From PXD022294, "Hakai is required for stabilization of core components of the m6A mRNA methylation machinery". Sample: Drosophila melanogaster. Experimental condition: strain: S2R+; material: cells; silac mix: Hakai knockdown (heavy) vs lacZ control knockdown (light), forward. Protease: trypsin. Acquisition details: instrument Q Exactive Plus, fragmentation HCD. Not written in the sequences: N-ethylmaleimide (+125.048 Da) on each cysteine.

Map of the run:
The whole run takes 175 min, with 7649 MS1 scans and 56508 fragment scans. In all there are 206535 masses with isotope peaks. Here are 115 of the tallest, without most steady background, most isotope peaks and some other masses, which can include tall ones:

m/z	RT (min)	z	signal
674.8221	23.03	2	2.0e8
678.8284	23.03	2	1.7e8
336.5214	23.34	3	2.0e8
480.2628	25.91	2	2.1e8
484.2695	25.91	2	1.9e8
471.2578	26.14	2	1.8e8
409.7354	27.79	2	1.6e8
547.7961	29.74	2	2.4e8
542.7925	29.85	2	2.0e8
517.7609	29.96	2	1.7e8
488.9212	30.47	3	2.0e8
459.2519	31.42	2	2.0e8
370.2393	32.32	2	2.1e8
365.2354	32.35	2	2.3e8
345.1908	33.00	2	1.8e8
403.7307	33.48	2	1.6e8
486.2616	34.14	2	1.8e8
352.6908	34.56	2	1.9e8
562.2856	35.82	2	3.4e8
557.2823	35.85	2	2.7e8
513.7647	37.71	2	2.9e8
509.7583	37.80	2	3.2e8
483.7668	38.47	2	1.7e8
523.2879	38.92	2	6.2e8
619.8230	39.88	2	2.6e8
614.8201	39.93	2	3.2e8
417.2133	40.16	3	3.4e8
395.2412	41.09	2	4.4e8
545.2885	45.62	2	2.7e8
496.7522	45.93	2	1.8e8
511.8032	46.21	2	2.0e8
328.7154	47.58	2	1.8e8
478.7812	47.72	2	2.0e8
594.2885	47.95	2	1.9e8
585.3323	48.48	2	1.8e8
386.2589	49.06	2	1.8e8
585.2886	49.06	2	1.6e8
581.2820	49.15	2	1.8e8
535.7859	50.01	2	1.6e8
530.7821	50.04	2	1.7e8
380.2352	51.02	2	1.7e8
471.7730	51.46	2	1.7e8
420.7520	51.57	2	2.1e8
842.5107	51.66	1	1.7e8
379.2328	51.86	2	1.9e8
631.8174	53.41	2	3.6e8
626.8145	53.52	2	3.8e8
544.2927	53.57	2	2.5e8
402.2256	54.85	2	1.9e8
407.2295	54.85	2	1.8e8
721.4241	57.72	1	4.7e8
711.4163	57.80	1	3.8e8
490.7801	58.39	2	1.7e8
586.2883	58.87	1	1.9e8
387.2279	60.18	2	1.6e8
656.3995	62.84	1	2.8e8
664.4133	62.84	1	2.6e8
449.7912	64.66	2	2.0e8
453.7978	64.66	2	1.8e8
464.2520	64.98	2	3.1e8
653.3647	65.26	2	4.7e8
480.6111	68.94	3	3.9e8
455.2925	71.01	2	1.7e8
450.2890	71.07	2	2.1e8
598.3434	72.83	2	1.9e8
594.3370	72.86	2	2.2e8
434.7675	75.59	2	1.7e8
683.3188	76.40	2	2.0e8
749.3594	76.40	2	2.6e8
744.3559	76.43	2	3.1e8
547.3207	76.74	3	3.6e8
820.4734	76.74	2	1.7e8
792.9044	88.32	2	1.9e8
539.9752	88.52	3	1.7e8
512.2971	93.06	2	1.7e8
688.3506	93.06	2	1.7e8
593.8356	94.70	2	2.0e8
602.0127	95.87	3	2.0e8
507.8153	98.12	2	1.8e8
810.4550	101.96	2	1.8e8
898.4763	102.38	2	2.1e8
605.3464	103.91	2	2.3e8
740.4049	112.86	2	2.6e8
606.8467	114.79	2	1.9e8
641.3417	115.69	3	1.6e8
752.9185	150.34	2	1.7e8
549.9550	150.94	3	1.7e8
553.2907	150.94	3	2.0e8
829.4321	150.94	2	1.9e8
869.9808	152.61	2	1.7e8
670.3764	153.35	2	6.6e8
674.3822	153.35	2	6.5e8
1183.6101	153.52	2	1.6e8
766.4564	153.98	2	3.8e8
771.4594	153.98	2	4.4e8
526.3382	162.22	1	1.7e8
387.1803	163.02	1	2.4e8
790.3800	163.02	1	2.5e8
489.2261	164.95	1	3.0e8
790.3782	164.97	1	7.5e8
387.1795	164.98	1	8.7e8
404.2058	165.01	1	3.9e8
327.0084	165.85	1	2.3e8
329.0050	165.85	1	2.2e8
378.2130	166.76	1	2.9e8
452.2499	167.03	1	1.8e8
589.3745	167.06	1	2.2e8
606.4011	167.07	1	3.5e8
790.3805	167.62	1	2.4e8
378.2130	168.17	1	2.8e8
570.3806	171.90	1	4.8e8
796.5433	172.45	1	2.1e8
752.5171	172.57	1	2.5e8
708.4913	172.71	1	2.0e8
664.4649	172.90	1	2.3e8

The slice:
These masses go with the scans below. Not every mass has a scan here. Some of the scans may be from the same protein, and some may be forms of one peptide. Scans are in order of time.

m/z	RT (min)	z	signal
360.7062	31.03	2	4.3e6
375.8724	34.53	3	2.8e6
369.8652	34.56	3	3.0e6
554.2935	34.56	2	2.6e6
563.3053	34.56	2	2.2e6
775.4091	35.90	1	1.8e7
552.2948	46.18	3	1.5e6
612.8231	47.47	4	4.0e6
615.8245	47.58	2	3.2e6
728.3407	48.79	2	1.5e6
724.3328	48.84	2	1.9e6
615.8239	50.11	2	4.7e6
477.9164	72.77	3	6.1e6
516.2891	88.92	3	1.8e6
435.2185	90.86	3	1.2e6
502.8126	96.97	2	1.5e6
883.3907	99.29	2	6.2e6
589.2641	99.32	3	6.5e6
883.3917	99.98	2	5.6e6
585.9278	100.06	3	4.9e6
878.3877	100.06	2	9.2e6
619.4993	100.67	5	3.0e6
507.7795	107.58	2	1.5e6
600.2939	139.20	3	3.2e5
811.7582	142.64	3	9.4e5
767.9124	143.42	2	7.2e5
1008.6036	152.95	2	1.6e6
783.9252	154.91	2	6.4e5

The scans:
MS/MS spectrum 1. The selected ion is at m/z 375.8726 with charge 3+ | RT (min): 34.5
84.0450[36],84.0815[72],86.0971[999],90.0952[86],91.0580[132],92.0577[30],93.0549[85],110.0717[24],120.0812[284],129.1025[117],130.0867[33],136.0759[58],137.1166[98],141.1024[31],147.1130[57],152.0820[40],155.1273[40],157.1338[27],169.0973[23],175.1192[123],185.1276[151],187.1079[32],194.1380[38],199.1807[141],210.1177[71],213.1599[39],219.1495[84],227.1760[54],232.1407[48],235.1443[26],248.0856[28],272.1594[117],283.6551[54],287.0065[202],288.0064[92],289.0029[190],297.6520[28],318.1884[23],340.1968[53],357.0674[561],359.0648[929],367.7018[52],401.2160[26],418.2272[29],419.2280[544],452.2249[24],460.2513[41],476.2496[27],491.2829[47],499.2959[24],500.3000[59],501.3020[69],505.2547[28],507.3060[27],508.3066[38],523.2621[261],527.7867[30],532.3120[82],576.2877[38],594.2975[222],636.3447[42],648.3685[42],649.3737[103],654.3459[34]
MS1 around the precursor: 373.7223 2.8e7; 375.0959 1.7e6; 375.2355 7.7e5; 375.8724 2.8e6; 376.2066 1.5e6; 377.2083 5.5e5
Plausible peptides:
#1 AGK[Label:13C(6)15N(2)]EEAIFSR[Label:13C(6)15N(4)] | 99%
Protein: LD40680p (CG8185, Q7K4H1)
Peaks accounted for: 84.0450 (imm E-18) | 86.0971 (imm L/I) | 120.0812 (imm F) | 185.1276 (y1) | 210.1177 (y3^2+) | 272.1594 (y2) | 297.6520 (b6^2+) | 401.2160 (y3-18) | 419.2280 (y3) | 452.2249 (internal GK[Label:13C(6)15N(2)]EE) | 505.2547 (b5-18) | 523.2621 (b5) | 527.7867 (y9^2+) | 532.3120 (y4) | 576.2877 (b6-18) | 594.2975 (b6)

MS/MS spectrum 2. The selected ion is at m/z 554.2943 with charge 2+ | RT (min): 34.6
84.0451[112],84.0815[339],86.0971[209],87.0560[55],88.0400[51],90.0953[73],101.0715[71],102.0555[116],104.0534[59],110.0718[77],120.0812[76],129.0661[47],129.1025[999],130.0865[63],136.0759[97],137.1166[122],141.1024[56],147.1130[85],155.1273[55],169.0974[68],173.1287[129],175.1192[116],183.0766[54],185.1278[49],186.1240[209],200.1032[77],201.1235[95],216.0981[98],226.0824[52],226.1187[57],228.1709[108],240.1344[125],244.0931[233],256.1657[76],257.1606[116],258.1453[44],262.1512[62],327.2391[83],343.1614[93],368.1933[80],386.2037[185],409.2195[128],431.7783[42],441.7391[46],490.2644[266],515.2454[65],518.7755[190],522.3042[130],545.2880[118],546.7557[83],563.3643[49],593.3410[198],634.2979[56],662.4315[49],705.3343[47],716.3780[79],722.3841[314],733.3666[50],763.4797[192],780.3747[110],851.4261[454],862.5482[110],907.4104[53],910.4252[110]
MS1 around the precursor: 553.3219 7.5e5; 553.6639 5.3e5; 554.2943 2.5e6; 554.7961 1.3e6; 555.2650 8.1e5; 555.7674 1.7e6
Plausible peptides:
#1 AGKEEAIFSR | 99%
Protein: LD40680p (CG8185, Q7K4H1)
Peaks accounted for: 84.0451 (imm E-18) | 84.0815 (imm K-17) | 86.0971 (imm L/I) | 101.0715 (a2) | 102.0555 (imm E) | 120.0812 (imm F) | 129.0661 (b2) | 175.1192 (y1) | 240.1344 (b3-17) | 257.1606 (b3) | 262.1512 (y2) | 368.1933 (b4-18) | 386.2037 (b4) | 409.2195 (y3) | 490.2644 (y8^2+) | 515.2454 (b5) | 518.7755 (y9^2+) | 522.3042 (y4) | 545.2880 (parent-18^2+) | 593.3410 (y5) | 722.3841 (y6) | 851.4261 (y7)

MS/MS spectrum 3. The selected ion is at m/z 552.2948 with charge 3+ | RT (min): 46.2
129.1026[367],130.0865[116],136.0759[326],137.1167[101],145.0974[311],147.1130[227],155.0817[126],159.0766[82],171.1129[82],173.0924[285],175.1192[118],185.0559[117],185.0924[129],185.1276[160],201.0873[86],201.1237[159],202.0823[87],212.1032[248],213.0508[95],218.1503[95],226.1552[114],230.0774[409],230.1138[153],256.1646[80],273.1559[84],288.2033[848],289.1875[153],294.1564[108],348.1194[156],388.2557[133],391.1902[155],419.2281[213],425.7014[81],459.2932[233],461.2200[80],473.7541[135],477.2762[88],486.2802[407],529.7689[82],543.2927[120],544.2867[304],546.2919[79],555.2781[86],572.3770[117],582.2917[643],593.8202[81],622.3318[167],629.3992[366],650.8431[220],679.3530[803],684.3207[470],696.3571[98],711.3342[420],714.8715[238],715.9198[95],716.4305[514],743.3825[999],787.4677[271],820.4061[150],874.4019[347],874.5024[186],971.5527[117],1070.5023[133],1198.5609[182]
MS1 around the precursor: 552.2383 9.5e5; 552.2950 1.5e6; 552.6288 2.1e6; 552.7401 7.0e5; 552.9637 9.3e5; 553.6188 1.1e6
Plausible peptides:
#1 PKEEAEPSASGLAVAAK | 99%
Protein: LD40680p (CG8185, Q7K4H1)
Peaks accounted for: 129.1026 (y1-18) | 130.0865 (y1-17) | 145.0974 (y3^2+) | 147.1130 (y1) | 201.1237 (y2-17) | 218.1503 (y2) | 226.1552 (b2) | 289.1875 (y3) | 388.2557 (y4) | 391.1902 (b7^2+) | 425.7014 (b8-18^2+) | 459.2932 (y5) | 461.2200 (b9-18^2+) | 477.2762 (y11-18^2+) | 486.2802 (y11^2+) | 546.2919 (parent-18^3+) | 555.2781 (b5) | 572.3770 (y6) | 629.3992 (y7) | 650.8431 (y14^2+) | 684.3207 (b6) | 716.4305 (y8) | 787.4677 (y9) | 874.5024 (y10) | 971.5527 (y11)

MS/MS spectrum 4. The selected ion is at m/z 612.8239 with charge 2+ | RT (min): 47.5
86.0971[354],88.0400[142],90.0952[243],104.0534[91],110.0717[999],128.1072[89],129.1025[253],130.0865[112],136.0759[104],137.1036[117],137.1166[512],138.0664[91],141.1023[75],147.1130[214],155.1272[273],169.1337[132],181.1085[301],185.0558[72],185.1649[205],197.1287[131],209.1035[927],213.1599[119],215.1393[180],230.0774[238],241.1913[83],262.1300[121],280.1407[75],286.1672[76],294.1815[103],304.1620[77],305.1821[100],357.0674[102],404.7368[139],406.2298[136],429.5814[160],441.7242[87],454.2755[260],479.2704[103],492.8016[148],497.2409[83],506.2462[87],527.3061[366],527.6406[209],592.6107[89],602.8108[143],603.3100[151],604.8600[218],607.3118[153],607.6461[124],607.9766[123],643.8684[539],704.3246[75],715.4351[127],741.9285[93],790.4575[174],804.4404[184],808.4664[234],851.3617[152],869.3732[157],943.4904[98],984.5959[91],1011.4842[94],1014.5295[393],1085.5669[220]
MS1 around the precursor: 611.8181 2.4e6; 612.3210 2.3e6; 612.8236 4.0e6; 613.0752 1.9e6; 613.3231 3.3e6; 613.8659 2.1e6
Plausible peptides:
#1 HAACPVLTGTK picked at isotope +2 | 99%
Protein: procollagen-proline 4-dioxygenase (PH4alphaEFB, Q9VA69)
Peaks accounted for: 86.0971 (imm L/I) | 110.0717 (imm H) | 129.1025 (y1-18) | 130.0865 (y1-17) | 147.1130 (y1) | 181.1085 (a2) | 209.1035 (b2) | 262.1300 (b3-18) | 280.1407 (b3) | 305.1821 (y3) | 406.2298 (y4) | 602.8108 (parent-18^2+) | 603.3100 (parent-18^2+ isotope) | 704.3246 (b6) | 715.4351 (y7) | 943.4904 (y8) | 1014.5295 (y9) | 1085.5669 (y10)

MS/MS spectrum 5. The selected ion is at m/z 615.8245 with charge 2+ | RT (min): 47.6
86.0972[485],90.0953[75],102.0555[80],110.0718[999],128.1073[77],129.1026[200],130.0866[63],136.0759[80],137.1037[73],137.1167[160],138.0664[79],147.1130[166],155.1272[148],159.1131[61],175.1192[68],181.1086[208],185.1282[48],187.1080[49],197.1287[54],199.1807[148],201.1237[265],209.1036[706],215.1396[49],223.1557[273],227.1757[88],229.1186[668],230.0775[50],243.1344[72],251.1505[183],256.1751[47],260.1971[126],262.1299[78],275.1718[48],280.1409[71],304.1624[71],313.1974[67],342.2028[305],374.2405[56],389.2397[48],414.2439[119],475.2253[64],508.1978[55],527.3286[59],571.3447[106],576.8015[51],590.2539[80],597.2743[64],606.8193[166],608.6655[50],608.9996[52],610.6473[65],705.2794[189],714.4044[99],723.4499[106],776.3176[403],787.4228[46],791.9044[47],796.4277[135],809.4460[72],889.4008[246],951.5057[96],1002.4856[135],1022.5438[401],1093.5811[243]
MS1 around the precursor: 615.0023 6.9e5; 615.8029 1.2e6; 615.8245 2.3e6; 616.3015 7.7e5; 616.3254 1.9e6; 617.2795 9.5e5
Plausible peptides:
#1 HAACPVLTGTK[Label:13C(6)15N(2)] | 99%
Protein: procollagen-proline 4-dioxygenase (PH4alphaEFB, Q9VA69)
Peaks accounted for: 86.0972 (imm L/I) | 110.0718 (imm H) | 137.1167 (y1-18) | 155.1272 (y1) | 181.1086 (a2) | 197.1287 (internal PV) | 209.1036 (b2) | 215.1396 (internal LT) | 256.1751 (y2) | 262.1299 (b3-18) | 280.1409 (b3) | 313.1974 (y3) | 414.2439 (y4) | 508.1978 (b4) | 527.3286 (y5) | 606.8193 (parent-18^2+) | 723.4499 (y7) | 951.5057 (y8) | 1022.5438 (y9) | 1093.5811 (y10)

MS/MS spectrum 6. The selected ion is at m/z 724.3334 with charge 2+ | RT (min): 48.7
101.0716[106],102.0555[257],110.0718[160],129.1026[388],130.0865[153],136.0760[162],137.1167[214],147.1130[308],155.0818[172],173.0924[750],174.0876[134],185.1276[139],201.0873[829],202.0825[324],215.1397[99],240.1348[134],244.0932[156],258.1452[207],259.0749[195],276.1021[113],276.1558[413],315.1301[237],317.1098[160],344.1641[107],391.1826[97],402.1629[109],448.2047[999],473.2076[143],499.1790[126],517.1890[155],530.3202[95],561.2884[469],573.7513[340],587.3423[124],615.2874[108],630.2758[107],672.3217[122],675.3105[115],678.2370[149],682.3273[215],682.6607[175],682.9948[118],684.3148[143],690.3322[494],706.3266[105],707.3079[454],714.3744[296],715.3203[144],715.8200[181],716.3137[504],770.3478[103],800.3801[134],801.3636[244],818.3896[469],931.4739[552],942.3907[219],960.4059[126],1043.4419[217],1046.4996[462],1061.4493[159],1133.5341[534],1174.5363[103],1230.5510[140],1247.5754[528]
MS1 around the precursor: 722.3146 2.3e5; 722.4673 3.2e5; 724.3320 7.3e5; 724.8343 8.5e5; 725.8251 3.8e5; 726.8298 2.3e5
Plausible peptides:
#1 AENSDLQEIGDEK | 99%
Protein: LD40680p (CG8185, Q7K4H1)
Peaks accounted for: 101.0716 (imm Q) | 102.0555 (imm E) | 129.1026 (y1-18) | 130.0865 (y1-17) | 147.1130 (y1) | 173.0924 (a2) | 174.0876 (internal NS-28) | 201.0873 (b2) | 202.0825 (internal NS) | 244.0932 (internal EN) | 258.1452 (y2-18) | 276.1558 (y2) | 315.1301 (b3) | 317.1098 (internal NSD) | 391.1826 (y3) | 402.1629 (b4) | 448.2047 (y4) | 499.1790 (b5-18) | 517.1890 (b5) | 561.2884 (y5) | 615.2874 (y11-18^2+) | 630.2758 (b6) | 672.3217 (y6-18) | 690.3322 (y6) | 715.3203 (parent-18^2+) | 715.8200 (parent-17^2+) | 800.3801 (y7-18) | 801.3636 (y7-17) | 818.3896 (y7) | 931.4739 (y8) | 1046.4996 (y9) | 1133.5341 (y10) | 1230.5510 (y11-17) | 1247.5754 (y11)

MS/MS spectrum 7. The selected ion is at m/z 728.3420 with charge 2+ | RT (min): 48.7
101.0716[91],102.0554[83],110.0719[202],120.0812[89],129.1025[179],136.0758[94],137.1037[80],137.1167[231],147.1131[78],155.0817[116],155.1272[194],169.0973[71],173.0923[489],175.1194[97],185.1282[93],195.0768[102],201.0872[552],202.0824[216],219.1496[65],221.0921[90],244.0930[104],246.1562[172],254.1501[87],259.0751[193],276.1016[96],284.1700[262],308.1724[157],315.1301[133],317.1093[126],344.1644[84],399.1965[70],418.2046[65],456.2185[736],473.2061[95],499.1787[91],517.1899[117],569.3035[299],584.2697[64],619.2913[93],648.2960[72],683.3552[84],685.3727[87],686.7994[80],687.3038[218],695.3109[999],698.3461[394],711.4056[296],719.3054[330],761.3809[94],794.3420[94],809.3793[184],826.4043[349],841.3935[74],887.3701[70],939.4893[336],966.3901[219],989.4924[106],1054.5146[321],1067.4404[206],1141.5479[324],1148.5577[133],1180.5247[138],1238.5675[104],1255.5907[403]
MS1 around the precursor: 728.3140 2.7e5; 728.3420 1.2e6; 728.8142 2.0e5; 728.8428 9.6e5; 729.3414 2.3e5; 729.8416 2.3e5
Against scan 6, this peptide measures about 8.02 Da heavier. Shared peaks include scan 6's b2, b3 and b5. Shifted by that mass: scan 6's y1 to 155.1272, y2 to 284.1700, y3 to 399.1965, y4 to 456.2185, y5 to 569.3035.
Plausible peptides:
#1 AENSDLQEIGDEK[Label:13C(6)15N(2)] | 99%
Protein: LD40680p (CG8185, Q7K4H1)
Peaks accounted for: 101.0716 (imm Q) | 102.0554 (imm E) | 137.1167 (y1-18) | 155.1272 (y1) | 173.0923 (a2) | 201.0872 (b2) | 202.0824 (internal NS) | 244.0930 (internal EN) | 284.1700 (y2) | 315.1301 (b3) | 317.1093 (internal NSD) | 399.1965 (y3) | 456.2185 (y4) | 499.1787 (b5-18) | 517.1899 (b5) | 569.3035 (y5) | 619.2913 (y11-18^2+) | 698.3461 (y6) | 809.3793 (y7-17) | 826.4043 (y7) | 887.3701 (b8) | 939.4893 (y8) | 1054.5146 (y9) | 1141.5479 (y10) | 1238.5675 (y11-17) | 1255.5907 (y11)

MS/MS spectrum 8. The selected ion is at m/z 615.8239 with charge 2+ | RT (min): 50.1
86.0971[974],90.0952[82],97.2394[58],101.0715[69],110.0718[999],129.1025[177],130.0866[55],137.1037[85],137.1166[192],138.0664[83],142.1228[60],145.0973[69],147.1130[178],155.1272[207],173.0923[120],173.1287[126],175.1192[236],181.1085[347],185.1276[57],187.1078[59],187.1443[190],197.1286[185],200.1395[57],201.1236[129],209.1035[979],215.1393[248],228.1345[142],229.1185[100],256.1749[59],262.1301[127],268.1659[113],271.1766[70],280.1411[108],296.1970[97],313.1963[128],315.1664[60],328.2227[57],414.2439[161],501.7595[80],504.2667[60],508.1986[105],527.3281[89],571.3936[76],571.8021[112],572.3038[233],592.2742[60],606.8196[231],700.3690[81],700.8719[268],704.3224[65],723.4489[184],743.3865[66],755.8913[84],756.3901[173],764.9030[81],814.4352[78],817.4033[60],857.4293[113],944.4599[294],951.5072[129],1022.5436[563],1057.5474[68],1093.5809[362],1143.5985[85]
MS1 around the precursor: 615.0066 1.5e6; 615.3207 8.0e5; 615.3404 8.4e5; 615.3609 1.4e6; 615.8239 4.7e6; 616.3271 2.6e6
Same precursor as scan 5, but 2 min later. Recurring here: scan 5's y2, y3, y4, y5, y7, y8, y9 and y10.
Plausible peptides:
#1 HAACPVLTGTK[Label:13C(6)15N(2)] | 99%
Protein: procollagen-proline 4-dioxygenase (PH4alphaEFB, Q9VA69)
Peaks accounted for: 86.0971 (imm L/I) | 110.0718 (imm H) | 137.1166 (y1-18) | 155.1272 (y1) | 181.1085 (a2) | 187.1443 (internal LT-28) | 197.1286 (internal PV) | 209.1035 (b2) | 215.1393 (internal LT) | 256.1749 (y2) | 262.1301 (b3-18) | 280.1411 (b3) | 313.1963 (y3) | 414.2439 (y4) | 508.1986 (b4) | 527.3281 (y5) | 606.8196 (parent-18^2+) | 704.3224 (b6) | 723.4489 (y7) | 817.4033 (b7) | 951.5072 (y8) | 1022.5436 (y9) | 1093.5809 (y10)

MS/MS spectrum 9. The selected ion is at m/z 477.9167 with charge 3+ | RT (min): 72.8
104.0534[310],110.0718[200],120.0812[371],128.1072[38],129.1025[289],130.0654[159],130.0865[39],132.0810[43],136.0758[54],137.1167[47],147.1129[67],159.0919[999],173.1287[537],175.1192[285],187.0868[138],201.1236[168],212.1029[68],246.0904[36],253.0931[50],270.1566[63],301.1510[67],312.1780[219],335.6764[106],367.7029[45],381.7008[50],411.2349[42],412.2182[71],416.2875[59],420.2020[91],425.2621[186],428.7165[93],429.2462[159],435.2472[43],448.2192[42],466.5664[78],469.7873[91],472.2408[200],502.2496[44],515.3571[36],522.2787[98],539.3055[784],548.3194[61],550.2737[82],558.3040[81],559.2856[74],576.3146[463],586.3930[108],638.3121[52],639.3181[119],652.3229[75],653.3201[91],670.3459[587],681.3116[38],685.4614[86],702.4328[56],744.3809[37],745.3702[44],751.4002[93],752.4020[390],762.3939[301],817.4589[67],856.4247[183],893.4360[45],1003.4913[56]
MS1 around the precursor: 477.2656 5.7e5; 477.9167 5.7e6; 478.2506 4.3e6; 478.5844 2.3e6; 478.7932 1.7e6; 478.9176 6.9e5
Plausible peptides:
#1 KGTAAFWMNLHR | 99%
Protein: procollagen-proline 4-dioxygenase (PH4alphaEFB, Q9VA69)
Peaks accounted for: 104.0534 (imm M) | 110.0718 (imm H) | 120.0812 (imm F) | 159.0919 (imm W) | 175.1192 (y1) | 246.0904 (internal MN) | 270.1566 (y4^2+) | 301.1510 (internal GTAA) | 312.1780 (y2) | 335.6764 (y5^2+) | 381.7008 (b7^2+) | 411.2349 (b5-18) | 412.2182 (b5-17) | 420.2020 (y6-17^2+) | 425.2621 (y3) | 428.7165 (y6^2+) | 429.2462 (b5) | 472.2408 (parent-17^3+) | 502.2496 (y7^2+) | 522.2787 (y4-17) | 539.3055 (y4) | 548.3194 (a6) | 558.3040 (b6-18) | 559.2856 (b6-17) | 576.3146 (b6) | 652.3229 (y11^2+) | 653.3201 (y5-17) | 670.3459 (y5) | 744.3809 (b7-18) | 745.3702 (b7-17) | 762.3939 (b7) | 856.4247 (y6) | 893.4360 (b8) | 1003.4913 (y7)

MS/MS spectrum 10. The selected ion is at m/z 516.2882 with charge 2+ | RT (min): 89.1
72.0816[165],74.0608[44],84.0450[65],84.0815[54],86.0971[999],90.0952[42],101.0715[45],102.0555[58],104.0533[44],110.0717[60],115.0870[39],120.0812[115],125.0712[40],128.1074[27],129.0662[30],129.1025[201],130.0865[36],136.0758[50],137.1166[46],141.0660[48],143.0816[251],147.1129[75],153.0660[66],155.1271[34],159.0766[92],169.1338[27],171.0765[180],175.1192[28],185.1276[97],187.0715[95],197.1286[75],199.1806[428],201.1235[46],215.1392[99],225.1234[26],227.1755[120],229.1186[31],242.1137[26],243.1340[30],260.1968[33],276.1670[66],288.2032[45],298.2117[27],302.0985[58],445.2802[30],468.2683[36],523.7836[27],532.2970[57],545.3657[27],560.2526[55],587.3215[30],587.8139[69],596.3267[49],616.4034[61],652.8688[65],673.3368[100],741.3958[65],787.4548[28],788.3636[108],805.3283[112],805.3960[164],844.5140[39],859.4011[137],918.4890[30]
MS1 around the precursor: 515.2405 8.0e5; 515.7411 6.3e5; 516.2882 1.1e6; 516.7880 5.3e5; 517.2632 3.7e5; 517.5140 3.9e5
Plausible peptides:
#1 LLACM[Oxidation]VIK | 65%
#2 none of these | 35%
Protein: LD40680p (CG8185, Q7K4H1), if the peptide is right
Peaks accounted for: 72.0816 (imm V) | 84.0815 (imm K-17) | 86.0971 (imm L/I) | 104.0533 (imm M) | 129.1025 (y1-18) | 130.0865 (y1-17) | 147.1129 (y1) | 185.1276 (internal LA) | 199.1806 (a2) | 227.1755 (b2) | 260.1968 (y2) | 298.2117 (b3) | 741.3958 (y6-64) | 788.3636 (y6-17) | 805.3960 (y6)

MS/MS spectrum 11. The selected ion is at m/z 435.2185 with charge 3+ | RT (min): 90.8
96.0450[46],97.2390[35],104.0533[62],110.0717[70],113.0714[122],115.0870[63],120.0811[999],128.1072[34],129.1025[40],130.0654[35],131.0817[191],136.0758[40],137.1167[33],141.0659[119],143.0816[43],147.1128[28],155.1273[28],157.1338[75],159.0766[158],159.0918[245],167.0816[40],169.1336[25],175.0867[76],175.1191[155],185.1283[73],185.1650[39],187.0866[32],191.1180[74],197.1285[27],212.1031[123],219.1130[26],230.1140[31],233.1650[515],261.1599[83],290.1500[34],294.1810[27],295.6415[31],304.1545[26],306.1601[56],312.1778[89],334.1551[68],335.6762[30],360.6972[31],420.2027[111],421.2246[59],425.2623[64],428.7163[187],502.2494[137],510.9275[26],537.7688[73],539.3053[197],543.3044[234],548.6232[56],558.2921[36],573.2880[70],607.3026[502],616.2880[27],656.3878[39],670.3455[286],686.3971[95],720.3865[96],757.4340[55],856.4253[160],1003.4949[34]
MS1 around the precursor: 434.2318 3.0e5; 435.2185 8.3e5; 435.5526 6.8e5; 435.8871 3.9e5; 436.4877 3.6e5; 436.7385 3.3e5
Compared with scan 9, the neutral mass is about 128.09 Da lighter. Recurring here: that scan's y3, y4, y5, y5^2+, y6, y6^2+, y7 and y7^2+.
Plausible peptides:
#1 GTAAFWMNLHR | 99%
Protein: procollagen-proline 4-dioxygenase (PH4alphaEFB, Q9VA69)
Peaks accounted for: 104.0533 (imm M) | 110.0717 (imm H) | 115.0870 (internal AA-28) | 120.0811 (imm F) | 131.0817 (a2) | 141.0659 (b2-18) | 143.0816 (internal AA) | 159.0766 (b2) | 159.0918 (imm W) | 175.1191 (y1) | 191.1180 (internal AF-28) | 212.1031 (b3-18) | 219.1130 (internal AF) | 230.1140 (b3) | 290.1500 (internal AAF) | 306.1601 (internal FW-28) | 312.1778 (y2) | 334.1551 (internal FW) | 335.6762 (y5^2+) | 420.2027 (y6-17^2+) | 425.2623 (y3) | 428.7163 (y6^2+) | 502.2494 (y7^2+) | 537.7688 (y8^2+) | 539.3053 (y4) | 573.2880 (y9^2+) | 616.2880 (b6-18) | 670.3455 (y5) | 856.4253 (y6) | 1003.4949 (y7)

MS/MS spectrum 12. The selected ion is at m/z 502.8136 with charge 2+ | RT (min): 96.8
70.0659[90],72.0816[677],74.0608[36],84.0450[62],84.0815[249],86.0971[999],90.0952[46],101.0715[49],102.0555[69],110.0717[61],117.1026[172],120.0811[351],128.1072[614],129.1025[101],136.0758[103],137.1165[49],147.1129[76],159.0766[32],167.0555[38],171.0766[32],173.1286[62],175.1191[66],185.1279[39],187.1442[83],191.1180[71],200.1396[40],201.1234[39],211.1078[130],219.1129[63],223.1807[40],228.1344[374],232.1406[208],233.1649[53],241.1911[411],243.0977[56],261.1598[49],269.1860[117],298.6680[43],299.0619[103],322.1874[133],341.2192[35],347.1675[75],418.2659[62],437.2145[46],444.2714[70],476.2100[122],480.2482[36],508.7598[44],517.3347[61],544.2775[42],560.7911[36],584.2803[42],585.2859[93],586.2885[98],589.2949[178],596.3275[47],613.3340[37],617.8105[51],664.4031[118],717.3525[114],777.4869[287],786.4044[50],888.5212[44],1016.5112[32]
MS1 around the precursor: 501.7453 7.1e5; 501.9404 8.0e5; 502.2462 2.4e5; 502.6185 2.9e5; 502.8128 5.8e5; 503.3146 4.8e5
Plausible peptides:
#1 VQLFVSALK | 98%
Protein: LD40680p (CG8185, Q7K4H1)
Peaks accounted for: 72.0816 (imm V) | 84.0450 (imm Q-17) | 84.0815 (imm K-17) | 86.0971 (imm L/I) | 101.0715 (imm Q) | 120.0811 (imm F) | 129.1025 (y1-18) | 147.1129 (y1) | 159.0766 (internal SA) | 185.1279 (internal AL) | 200.1396 (a2) | 201.1234 (y4-17^2+) | 211.1078 (b2-17) | 228.1344 (b2) | 233.1649 (internal LF-28) | 261.1598 (internal LF) | 341.2192 (b3) | 418.2659 (y4) | 444.2714 (y8-18^2+) | 517.3347 (y5) | 664.4031 (y6) | 777.4869 (y7) | 888.5212 (y8-17)

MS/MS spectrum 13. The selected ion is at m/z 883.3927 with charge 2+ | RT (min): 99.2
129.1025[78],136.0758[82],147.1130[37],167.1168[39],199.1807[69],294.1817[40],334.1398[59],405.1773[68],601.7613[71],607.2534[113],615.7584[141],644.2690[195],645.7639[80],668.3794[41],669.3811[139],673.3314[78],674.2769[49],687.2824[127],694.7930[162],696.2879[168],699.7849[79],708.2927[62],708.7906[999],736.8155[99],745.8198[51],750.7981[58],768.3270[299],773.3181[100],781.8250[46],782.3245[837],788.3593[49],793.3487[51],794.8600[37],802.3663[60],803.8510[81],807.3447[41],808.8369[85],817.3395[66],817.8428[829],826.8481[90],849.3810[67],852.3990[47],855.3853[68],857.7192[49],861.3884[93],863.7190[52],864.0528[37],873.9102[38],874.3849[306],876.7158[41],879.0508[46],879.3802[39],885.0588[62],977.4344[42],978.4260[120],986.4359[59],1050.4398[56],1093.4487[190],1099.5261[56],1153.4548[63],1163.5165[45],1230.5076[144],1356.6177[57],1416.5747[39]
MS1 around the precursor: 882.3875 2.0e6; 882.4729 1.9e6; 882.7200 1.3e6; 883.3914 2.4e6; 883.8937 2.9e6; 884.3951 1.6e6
Plausible peptides:
#1 R[Label:13C(6)15N(4)]PCDLEEDHGEFAI | 99%
Protein: procollagen-proline 4-dioxygenase (PH4alphaEFB, Q9VA69)
Peaks accounted for: 334.1398 (internal GEF) | 405.1773 (internal GEFA) | 607.2534 (b4) | 615.7584 (b9^2+) | 644.2690 (b10^2+) | 673.3314 (y6) | 699.7849 (b11-18^2+) | 708.7906 (b11^2+) | 773.3181 (b12-18^2+) | 782.3245 (b12^2+) | 788.3593 (y7) | 808.8369 (b13-18^2+) | 817.8428 (b13^2+) | 849.3810 (b6) | 874.3849 (parent-18^2+) | 978.4260 (b7) | 1093.4487 (b8) | 1230.5076 (b9) | 1416.5747 (b11)

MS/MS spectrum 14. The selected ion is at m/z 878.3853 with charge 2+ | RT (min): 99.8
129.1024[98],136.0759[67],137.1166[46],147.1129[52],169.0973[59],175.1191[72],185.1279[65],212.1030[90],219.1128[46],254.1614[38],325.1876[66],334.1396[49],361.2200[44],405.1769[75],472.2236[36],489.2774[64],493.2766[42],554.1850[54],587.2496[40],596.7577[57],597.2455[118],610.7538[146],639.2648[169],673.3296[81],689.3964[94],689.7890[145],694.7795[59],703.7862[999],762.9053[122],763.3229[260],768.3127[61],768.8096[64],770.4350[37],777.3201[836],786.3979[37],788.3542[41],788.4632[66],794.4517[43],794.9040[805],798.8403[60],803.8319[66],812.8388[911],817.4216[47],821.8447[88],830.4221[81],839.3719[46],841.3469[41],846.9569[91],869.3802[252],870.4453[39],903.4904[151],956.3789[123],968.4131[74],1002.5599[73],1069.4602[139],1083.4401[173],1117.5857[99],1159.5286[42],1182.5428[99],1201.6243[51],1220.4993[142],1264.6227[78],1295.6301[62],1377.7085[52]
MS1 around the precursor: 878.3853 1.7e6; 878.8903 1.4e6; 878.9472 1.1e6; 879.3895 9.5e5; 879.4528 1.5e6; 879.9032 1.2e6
Against scan 13, this peptide measures about 10.01 Da lighter. Recurring here: that scan's y6 and y7. Shifted by that mass: that scan's b4 to 597.2455, b6 to 839.3719, b7 to 968.4131, b8 to 1083.4401, b9 to 1220.4993.
Plausible peptides:
#1 RPCDLEEDHGEFAI | 99%
Protein: procollagen-proline 4-dioxygenase (PH4alphaEFB, Q9VA69)
Peaks accounted for: 185.1279 (y2-18) | 219.1128 (internal FA) | 254.1614 (b2) | 334.1396 (internal GEF) | 405.1769 (internal GEFA) | 597.2455 (b4) | 610.7538 (b9^2+) | 639.2648 (b10^2+) | 673.3296 (y6) | 694.7795 (b11-18^2+) | 703.7862 (b11^2+) | 768.3127 (b12-18^2+) | 768.8096 (b12-17^2+) | 777.3201 (b12^2+) | 788.3542 (y7) | 803.8319 (b13-18^2+) | 812.8388 (b13^2+) | 839.3719 (b6) | 869.3802 (parent-18^2+) | 968.4131 (b7) | 1083.4401 (b8) | 1159.5286 (y10) | 1220.4993 (b9)

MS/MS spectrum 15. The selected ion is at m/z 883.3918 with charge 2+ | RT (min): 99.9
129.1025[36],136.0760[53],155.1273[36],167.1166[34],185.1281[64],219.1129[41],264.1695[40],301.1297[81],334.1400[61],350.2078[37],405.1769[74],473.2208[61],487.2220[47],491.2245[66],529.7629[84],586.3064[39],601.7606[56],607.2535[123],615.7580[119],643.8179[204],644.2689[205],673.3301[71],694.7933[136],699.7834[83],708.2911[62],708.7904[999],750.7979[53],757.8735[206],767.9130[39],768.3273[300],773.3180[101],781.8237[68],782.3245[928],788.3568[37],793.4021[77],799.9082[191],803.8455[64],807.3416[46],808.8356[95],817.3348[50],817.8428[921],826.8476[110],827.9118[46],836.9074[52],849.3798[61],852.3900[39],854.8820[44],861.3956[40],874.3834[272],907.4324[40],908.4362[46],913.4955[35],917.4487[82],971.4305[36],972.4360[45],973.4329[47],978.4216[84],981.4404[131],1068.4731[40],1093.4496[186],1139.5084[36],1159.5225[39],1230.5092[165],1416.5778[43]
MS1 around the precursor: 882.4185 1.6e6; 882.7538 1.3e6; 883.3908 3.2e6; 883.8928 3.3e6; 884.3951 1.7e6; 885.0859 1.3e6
The same precursor as scan 13. Shared peaks include scan 13's b9^2+, b10^2+, b11, b11^2+, b12^2+, b13^2+, y6 and y7.
Plausible peptides:
#1 R[Label:13C(6)15N(4)]PCDLEEDHGEFAI | 99%
Protein: procollagen-proline 4-dioxygenase (PH4alphaEFB, Q9VA69)
Peaks accounted for: 185.1281 (y2-18) | 219.1129 (internal FA) | 264.1695 (b2) | 334.1400 (internal GEF) | 350.2078 (y3) | 405.1769 (internal GEFA) | 607.2535 (b4) | 615.7580 (b9^2+) | 644.2689 (b10^2+) | 673.3301 (y6) | 699.7834 (b11-18^2+) | 708.7904 (b11^2+) | 773.3180 (b12-18^2+) | 782.3245 (b12^2+) | 788.3568 (y7) | 808.8356 (b13-18^2+) | 817.8428 (b13^2+) | 849.3798 (b6) | 874.3834 (parent-18^2+) | 978.4216 (b7) | 1093.4496 (b8) | 1159.5225 (y10) | 1230.5092 (b9) | 1416.5778 (b11)

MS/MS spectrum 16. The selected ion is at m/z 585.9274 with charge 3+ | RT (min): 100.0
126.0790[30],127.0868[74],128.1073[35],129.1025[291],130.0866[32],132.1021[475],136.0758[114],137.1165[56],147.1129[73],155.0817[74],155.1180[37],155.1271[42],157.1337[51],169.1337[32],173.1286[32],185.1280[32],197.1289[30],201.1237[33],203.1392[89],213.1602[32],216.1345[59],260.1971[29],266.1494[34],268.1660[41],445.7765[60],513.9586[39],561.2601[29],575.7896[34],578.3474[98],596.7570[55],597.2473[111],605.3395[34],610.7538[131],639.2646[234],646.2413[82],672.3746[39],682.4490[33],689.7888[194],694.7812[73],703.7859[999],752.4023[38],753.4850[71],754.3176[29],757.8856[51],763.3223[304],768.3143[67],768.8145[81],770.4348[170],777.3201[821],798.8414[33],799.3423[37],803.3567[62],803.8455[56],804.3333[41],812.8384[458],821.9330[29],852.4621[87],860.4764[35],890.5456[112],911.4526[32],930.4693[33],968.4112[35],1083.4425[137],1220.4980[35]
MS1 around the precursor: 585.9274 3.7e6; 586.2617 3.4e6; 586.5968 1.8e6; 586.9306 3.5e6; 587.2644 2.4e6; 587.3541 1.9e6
The same neutral mass as scan 14, in a different charge state and at about the same time. Recurring here: scan 14's b7, b8, b9, b9^2+, b10^2+, b11^2+, b12^2+ and b13^2+.
Plausible peptides:
#1 RPCDLEEDHGEFAI | 99%
Protein: procollagen-proline 4-dioxygenase (PH4alphaEFB, Q9VA69)
Peaks accounted for: 132.1021 (y1) | 185.1280 (y2-18) | 203.1392 (y2) | 597.2473 (b4) | 610.7538 (b9^2+) | 639.2646 (b10^2+) | 694.7812 (b11-18^2+) | 703.7859 (b11^2+) | 768.3143 (b12-18^2+) | 768.8145 (b12-18^2+ isotope) | 777.3201 (b12^2+) | 804.3333 (b13-17^2+) | 812.8384 (b13^2+) | 968.4112 (b7) | 1083.4425 (b8) | 1220.4980 (b9)

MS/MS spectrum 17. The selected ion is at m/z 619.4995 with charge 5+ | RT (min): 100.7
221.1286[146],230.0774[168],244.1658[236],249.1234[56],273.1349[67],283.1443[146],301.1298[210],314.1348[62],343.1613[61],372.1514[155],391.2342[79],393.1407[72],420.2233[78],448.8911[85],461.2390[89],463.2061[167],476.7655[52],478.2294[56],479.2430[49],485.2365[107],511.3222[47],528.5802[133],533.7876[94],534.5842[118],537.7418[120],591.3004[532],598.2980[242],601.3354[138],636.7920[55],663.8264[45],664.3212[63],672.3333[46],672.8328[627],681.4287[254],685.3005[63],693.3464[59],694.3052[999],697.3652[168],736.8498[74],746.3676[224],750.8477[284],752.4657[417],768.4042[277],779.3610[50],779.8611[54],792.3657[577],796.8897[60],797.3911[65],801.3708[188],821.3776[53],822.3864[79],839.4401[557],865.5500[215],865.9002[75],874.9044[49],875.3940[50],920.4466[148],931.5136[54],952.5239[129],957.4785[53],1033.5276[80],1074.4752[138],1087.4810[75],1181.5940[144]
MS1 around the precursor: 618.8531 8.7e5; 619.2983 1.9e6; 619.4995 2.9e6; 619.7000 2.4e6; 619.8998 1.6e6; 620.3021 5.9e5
Plausible peptides: not identified

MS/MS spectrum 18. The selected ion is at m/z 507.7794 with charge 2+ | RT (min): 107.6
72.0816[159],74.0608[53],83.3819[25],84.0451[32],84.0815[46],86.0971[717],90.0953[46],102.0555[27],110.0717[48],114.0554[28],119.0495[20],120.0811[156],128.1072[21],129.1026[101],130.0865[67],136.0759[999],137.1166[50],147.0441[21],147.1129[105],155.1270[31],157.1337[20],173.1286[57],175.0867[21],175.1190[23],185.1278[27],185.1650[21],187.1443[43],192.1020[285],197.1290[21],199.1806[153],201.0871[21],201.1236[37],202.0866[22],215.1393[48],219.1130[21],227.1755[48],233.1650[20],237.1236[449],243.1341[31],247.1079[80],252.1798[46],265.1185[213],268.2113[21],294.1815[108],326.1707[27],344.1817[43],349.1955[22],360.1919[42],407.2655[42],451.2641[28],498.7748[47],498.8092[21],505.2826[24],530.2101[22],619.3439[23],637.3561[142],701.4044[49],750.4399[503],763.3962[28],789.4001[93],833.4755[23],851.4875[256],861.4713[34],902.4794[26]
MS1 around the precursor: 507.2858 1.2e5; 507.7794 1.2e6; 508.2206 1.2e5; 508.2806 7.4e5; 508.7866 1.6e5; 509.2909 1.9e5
Plausible peptides:
#1 YTLETLFK | 95%
Protein: LD40680p (CG8185, Q7K4H1)
Peaks accounted for: 74.0608 (imm T) | 84.0451 (imm E-18) | 84.0815 (imm K-17) | 86.0971 (imm L/I) | 102.0555 (imm E) | 120.0811 (imm F) | 129.1026 (y1-18) | 130.0865 (y1-17) | 136.0759 (imm Y) | 147.1129 (y1) | 187.1443 (internal TL-28) | 197.1290 (internal TL-18) | 215.1393 (internal TL) | 237.1236 (a2) | 243.1341 (internal LE) | 247.1079 (b2-18) | 265.1185 (b2) | 294.1815 (y2) | 326.1707 (internal TLE-18) | 344.1817 (internal TLE) | 360.1919 (b3-18) | 407.2655 (y3) | 498.7748 (parent-18^2+) | 619.3439 (y5-18) | 637.3561 (y5) | 750.4399 (y6) | 833.4755 (y7-18) | 851.4875 (y7)

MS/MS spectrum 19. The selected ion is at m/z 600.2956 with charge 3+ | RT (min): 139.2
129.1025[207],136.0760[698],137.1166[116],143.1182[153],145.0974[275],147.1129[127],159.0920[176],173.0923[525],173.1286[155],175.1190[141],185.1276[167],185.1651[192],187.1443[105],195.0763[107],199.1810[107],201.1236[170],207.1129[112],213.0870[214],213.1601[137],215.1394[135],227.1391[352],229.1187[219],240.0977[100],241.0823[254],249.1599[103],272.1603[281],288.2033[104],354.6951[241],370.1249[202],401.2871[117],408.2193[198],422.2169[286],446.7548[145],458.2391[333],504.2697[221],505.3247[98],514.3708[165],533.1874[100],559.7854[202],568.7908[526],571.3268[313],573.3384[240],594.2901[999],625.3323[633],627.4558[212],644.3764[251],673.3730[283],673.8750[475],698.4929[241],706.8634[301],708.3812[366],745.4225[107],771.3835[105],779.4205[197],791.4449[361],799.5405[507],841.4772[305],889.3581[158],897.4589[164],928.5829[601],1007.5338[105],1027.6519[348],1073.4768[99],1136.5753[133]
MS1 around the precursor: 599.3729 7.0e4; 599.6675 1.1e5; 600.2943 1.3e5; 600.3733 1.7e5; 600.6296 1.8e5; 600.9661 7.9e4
Plausible peptides:
#1 QEEYLEDLAHIWSR[Label:13C(6)15N(4)] | 99%
Protein: LD40680p (CG8185, Q7K4H1)
Peaks accounted for: 136.0760 (imm Y) | 159.0920 (imm W) | 185.1276 (y1) | 201.1236 (internal DL-28) | 229.1187 (internal DL) | 240.0977 (b2-18) | 241.0823 (b2-17) | 272.1603 (y2) | 354.6951 (y5^2+) | 370.1249 (b3-17) | 446.7548 (y7^2+) | 458.2391 (y3) | 504.2697 (y8^2+) | 533.1874 (b4-17) | 559.7854 (y9-18^2+) | 568.7908 (y9^2+) | 571.3268 (y4) | 594.2901 (parent-18^3+) | 625.3323 (y10^2+) | 706.8634 (y11^2+) | 708.3812 (y5) | 771.3835 (y12^2+) | 779.4205 (y6) | 889.3581 (b7-18) | 1007.5338 (y8) | 1073.4768 (b9-18) | 1136.5753 (y9)

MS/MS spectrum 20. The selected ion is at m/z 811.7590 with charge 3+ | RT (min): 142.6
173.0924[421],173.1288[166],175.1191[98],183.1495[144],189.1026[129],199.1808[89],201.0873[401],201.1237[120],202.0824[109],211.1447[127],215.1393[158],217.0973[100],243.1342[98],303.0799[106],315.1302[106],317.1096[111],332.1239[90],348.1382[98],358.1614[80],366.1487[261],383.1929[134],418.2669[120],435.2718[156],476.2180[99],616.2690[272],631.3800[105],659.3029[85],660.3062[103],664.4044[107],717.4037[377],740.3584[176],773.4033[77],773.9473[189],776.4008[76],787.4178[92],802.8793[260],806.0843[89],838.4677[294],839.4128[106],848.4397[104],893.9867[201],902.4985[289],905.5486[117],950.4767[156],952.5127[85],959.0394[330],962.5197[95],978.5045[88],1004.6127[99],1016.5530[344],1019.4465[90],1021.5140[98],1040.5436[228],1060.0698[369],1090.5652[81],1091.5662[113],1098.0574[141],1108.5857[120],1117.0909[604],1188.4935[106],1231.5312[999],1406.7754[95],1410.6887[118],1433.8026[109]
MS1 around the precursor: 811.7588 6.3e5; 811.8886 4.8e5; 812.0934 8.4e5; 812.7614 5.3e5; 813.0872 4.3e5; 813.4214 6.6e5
Against scan 6, this peptide measures about 985.60 Da heavier. Recurring here: that scan's b2 and b3. Shifted by that mass: scan 6's y4 to 1433.8026 (y13 here).
Plausible peptides:
#1 AENSDLQEIGDEKVQLFVSALK | 99%
Protein: LD40680p (CG8185, Q7K4H1)
Peaks accounted for: 173.0924 (a2) | 201.0873 (b2) | 201.1237 (y4-17^2+) | 202.0824 (internal NS) | 215.1393 (internal EI-28) | 243.1342 (internal EI) | 315.1302 (b3) | 317.1096 (internal NSD) | 418.2669 (y4) | 631.3800 (y11^2+) | 664.4044 (y6) | 717.4037 (y13^2+) | 773.9473 (y14^2+) | 806.0843 (parent-17^3+) | 838.4677 (y15^2+) | 893.9867 (y16-17^2+) | 902.4985 (y16^2+) | 905.5486 (y8) | 959.0394 (y17^2+) | 1004.6127 (y9) | 1016.5530 (y18^2+) | 1060.0698 (y19^2+) | 1108.5857 (y20-17^2+) | 1117.0909 (y20^2+) | 1433.8026 (y13)

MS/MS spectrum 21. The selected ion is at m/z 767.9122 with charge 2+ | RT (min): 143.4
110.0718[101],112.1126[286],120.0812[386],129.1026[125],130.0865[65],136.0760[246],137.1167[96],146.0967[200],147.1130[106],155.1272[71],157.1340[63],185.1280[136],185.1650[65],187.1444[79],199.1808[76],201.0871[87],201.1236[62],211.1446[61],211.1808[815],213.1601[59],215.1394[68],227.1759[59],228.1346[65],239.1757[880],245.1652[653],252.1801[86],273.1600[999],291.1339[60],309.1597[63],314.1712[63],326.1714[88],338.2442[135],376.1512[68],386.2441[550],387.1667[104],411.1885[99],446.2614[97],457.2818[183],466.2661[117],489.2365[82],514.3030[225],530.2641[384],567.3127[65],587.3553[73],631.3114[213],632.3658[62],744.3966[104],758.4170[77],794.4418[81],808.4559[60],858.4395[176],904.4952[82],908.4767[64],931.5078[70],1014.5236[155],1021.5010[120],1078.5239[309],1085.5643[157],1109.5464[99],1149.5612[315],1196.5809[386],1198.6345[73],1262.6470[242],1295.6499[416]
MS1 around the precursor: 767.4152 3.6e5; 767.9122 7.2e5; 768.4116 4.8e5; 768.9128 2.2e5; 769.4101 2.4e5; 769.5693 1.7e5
Plausible peptides: no confident match

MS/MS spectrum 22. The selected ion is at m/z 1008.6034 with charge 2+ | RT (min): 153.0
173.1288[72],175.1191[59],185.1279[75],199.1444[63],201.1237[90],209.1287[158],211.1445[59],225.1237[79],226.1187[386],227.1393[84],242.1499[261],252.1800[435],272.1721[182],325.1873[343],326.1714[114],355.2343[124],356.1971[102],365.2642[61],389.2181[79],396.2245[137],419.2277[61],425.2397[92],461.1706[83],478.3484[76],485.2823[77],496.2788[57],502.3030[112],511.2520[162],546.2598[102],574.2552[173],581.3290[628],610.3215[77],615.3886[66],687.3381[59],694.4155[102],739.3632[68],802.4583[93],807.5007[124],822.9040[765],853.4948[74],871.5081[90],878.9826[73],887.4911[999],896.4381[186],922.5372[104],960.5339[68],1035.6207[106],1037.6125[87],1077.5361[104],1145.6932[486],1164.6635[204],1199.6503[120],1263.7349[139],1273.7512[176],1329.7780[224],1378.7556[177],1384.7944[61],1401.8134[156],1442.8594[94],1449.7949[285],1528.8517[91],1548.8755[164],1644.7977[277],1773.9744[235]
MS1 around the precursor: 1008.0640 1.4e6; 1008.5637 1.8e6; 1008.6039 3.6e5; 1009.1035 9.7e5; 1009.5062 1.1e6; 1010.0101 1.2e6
Plausible peptides:
#1 ILQFLQQPLQLIPLGER[Label:13C(6)15N(4)] | 95%
Protein: LD40680p (CG8185, Q7K4H1)
Peaks accounted for: 185.1279 (y1) | 355.2343 (b3) | 389.2181 (internal LQF) | 485.2823 (b4-17) | 502.3030 (b4) | 581.3290 (y5) | 615.3886 (b5) | 694.4155 (y6) | 807.5007 (y7) | 853.4948 (b7-18) | 871.5081 (b7) | 1145.6932 (y10) | 1273.7512 (y11) | 1384.7944 (y12-17) | 1401.8134 (y12)

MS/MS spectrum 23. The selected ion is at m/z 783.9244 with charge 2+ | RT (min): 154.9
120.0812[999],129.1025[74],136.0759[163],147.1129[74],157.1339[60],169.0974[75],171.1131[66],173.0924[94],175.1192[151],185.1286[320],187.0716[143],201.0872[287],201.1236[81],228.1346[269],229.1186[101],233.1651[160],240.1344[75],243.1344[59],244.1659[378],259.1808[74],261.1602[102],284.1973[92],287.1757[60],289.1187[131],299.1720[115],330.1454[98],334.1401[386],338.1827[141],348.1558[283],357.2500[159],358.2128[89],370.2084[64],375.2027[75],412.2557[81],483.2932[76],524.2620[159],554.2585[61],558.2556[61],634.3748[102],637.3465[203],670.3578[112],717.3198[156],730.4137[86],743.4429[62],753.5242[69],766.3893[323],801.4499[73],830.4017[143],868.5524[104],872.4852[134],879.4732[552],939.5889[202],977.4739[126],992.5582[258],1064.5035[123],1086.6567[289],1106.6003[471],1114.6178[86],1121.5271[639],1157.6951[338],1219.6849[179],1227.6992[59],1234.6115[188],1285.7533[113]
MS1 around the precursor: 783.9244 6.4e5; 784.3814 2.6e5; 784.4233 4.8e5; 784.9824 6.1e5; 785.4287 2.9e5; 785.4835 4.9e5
Plausible peptides:
#1 EAFLNLLELWYR | 99%
Protein: LD40680p (CG8185, Q7K4H1)
Peaks accounted for: 120.0812 (imm F) | 136.0759 (imm Y) | 173.0924 (a2) | 175.1192 (y1) | 201.0872 (b2) | 228.1346 (internal LN) | 233.1651 (internal FL-28) | 243.1344 (internal LE) | 261.1602 (internal FL) | 330.1454 (b3-18) | 338.1827 (y2) | 348.1558 (b3) | 375.2027 (internal FLN) | 524.2620 (y3) | 558.2556 (b5-17) | 637.3465 (y4) | 670.3578 (b6-18) | 766.3893 (y5) | 801.4499 (b7) | 879.4732 (y6) | 992.5582 (y7) | 1106.6003 (y8) | 1219.6849 (y9)
Another precursor seems to contribute: DAFLGSFLYEYSR (2+, m/z 784.38): 187.0716 (b2) | 334.1401 (b3) | 554.2585 (y4) | 717.3198 (y5) | 830.4017 (y6) | 977.4739 (y7) | 1064.5035 (y8) | 1121.5271 (y9) | 1234.6115 (y10)

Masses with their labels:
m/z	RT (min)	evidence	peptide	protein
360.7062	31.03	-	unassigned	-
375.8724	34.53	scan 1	AGK[Label:13C(6)15N(2)]EEAIFSR[Label:13C(6)15N(4)]	LD40680p (Q7K4H1)
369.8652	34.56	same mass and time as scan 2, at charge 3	AGKEEAIFSR	LD40680p (Q7K4H1)
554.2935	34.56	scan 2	AGKEEAIFSR	LD40680p (Q7K4H1)
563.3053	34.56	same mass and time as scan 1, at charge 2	AGK[Label:13C(6)15N(2)]EEAIFSR[Label:13C(6)15N(4)]	LD40680p (Q7K4H1)
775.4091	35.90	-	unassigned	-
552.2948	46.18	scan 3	PKEEAEPSASGLAVAAK	LD40680p (Q7K4H1)
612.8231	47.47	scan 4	HAACPVLTGTK picked at isotope +2	PH4alphaEFB
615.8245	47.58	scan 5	HAACPVLTGTK[Label:13C(6)15N(2)]	PH4alphaEFB
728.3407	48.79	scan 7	AENSDLQEIGDEK[Label:13C(6)15N(2)]	LD40680p (Q7K4H1)
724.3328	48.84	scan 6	AENSDLQEIGDEK	LD40680p (Q7K4H1)
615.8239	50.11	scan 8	HAACPVLTGTK[Label:13C(6)15N(2)]	PH4alphaEFB
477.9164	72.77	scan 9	KGTAAFWMNLHR	PH4alphaEFB
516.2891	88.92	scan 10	LLACM[Oxidation]VIK (uncertain)	LD40680p (Q7K4H1), if the peptide is right
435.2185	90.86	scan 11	GTAAFWMNLHR	PH4alphaEFB
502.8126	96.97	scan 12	VQLFVSALK	LD40680p (Q7K4H1)
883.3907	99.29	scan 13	R[Label:13C(6)15N(4)]PCDLEEDHGEFAI	PH4alphaEFB
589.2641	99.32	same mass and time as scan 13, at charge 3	R[Label:13C(6)15N(4)]PCDLEEDHGEFAI	PH4alphaEFB
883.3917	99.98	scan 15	R[Label:13C(6)15N(4)]PCDLEEDHGEFAI	PH4alphaEFB
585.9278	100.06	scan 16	RPCDLEEDHGEFAI	PH4alphaEFB
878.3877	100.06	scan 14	RPCDLEEDHGEFAI	PH4alphaEFB
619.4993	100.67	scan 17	unassigned	-
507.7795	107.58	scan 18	YTLETLFK	LD40680p (Q7K4H1)
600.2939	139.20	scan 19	QEEYLEDLAHIWSR[Label:13C(6)15N(4)]	LD40680p (Q7K4H1)
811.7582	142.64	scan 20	AENSDLQEIGDEKVQLFVSALK	LD40680p (Q7K4H1)
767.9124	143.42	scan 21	unassigned	-
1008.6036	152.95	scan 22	ILQFLQQPLQLIPLGER[Label:13C(6)15N(4)]	LD40680p (Q7K4H1)
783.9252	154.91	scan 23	EAFLNLLELWYR	LD40680p (Q7K4H1)

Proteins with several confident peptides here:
- Scans 1, 2, 3, 6, 7, 12, 18, 19, 20, 22 and 23: 9 peptides of LD40680p (CG8185, Q7K4H1). These scans cover residues 2-18, 169-176, 373-403, 411-422 and 474-505 of its 521 residues. Scan 10 may belong here too.
- Scans 4, 5, 8, 9, 11, 13, 14, 15 and 16: 4 peptides of procollagen-proline 4-dioxygenase (PH4alphaEFB, Q9VA69). These scans cover residues 490-501, 511-521 and 537-550 of its 550 residues.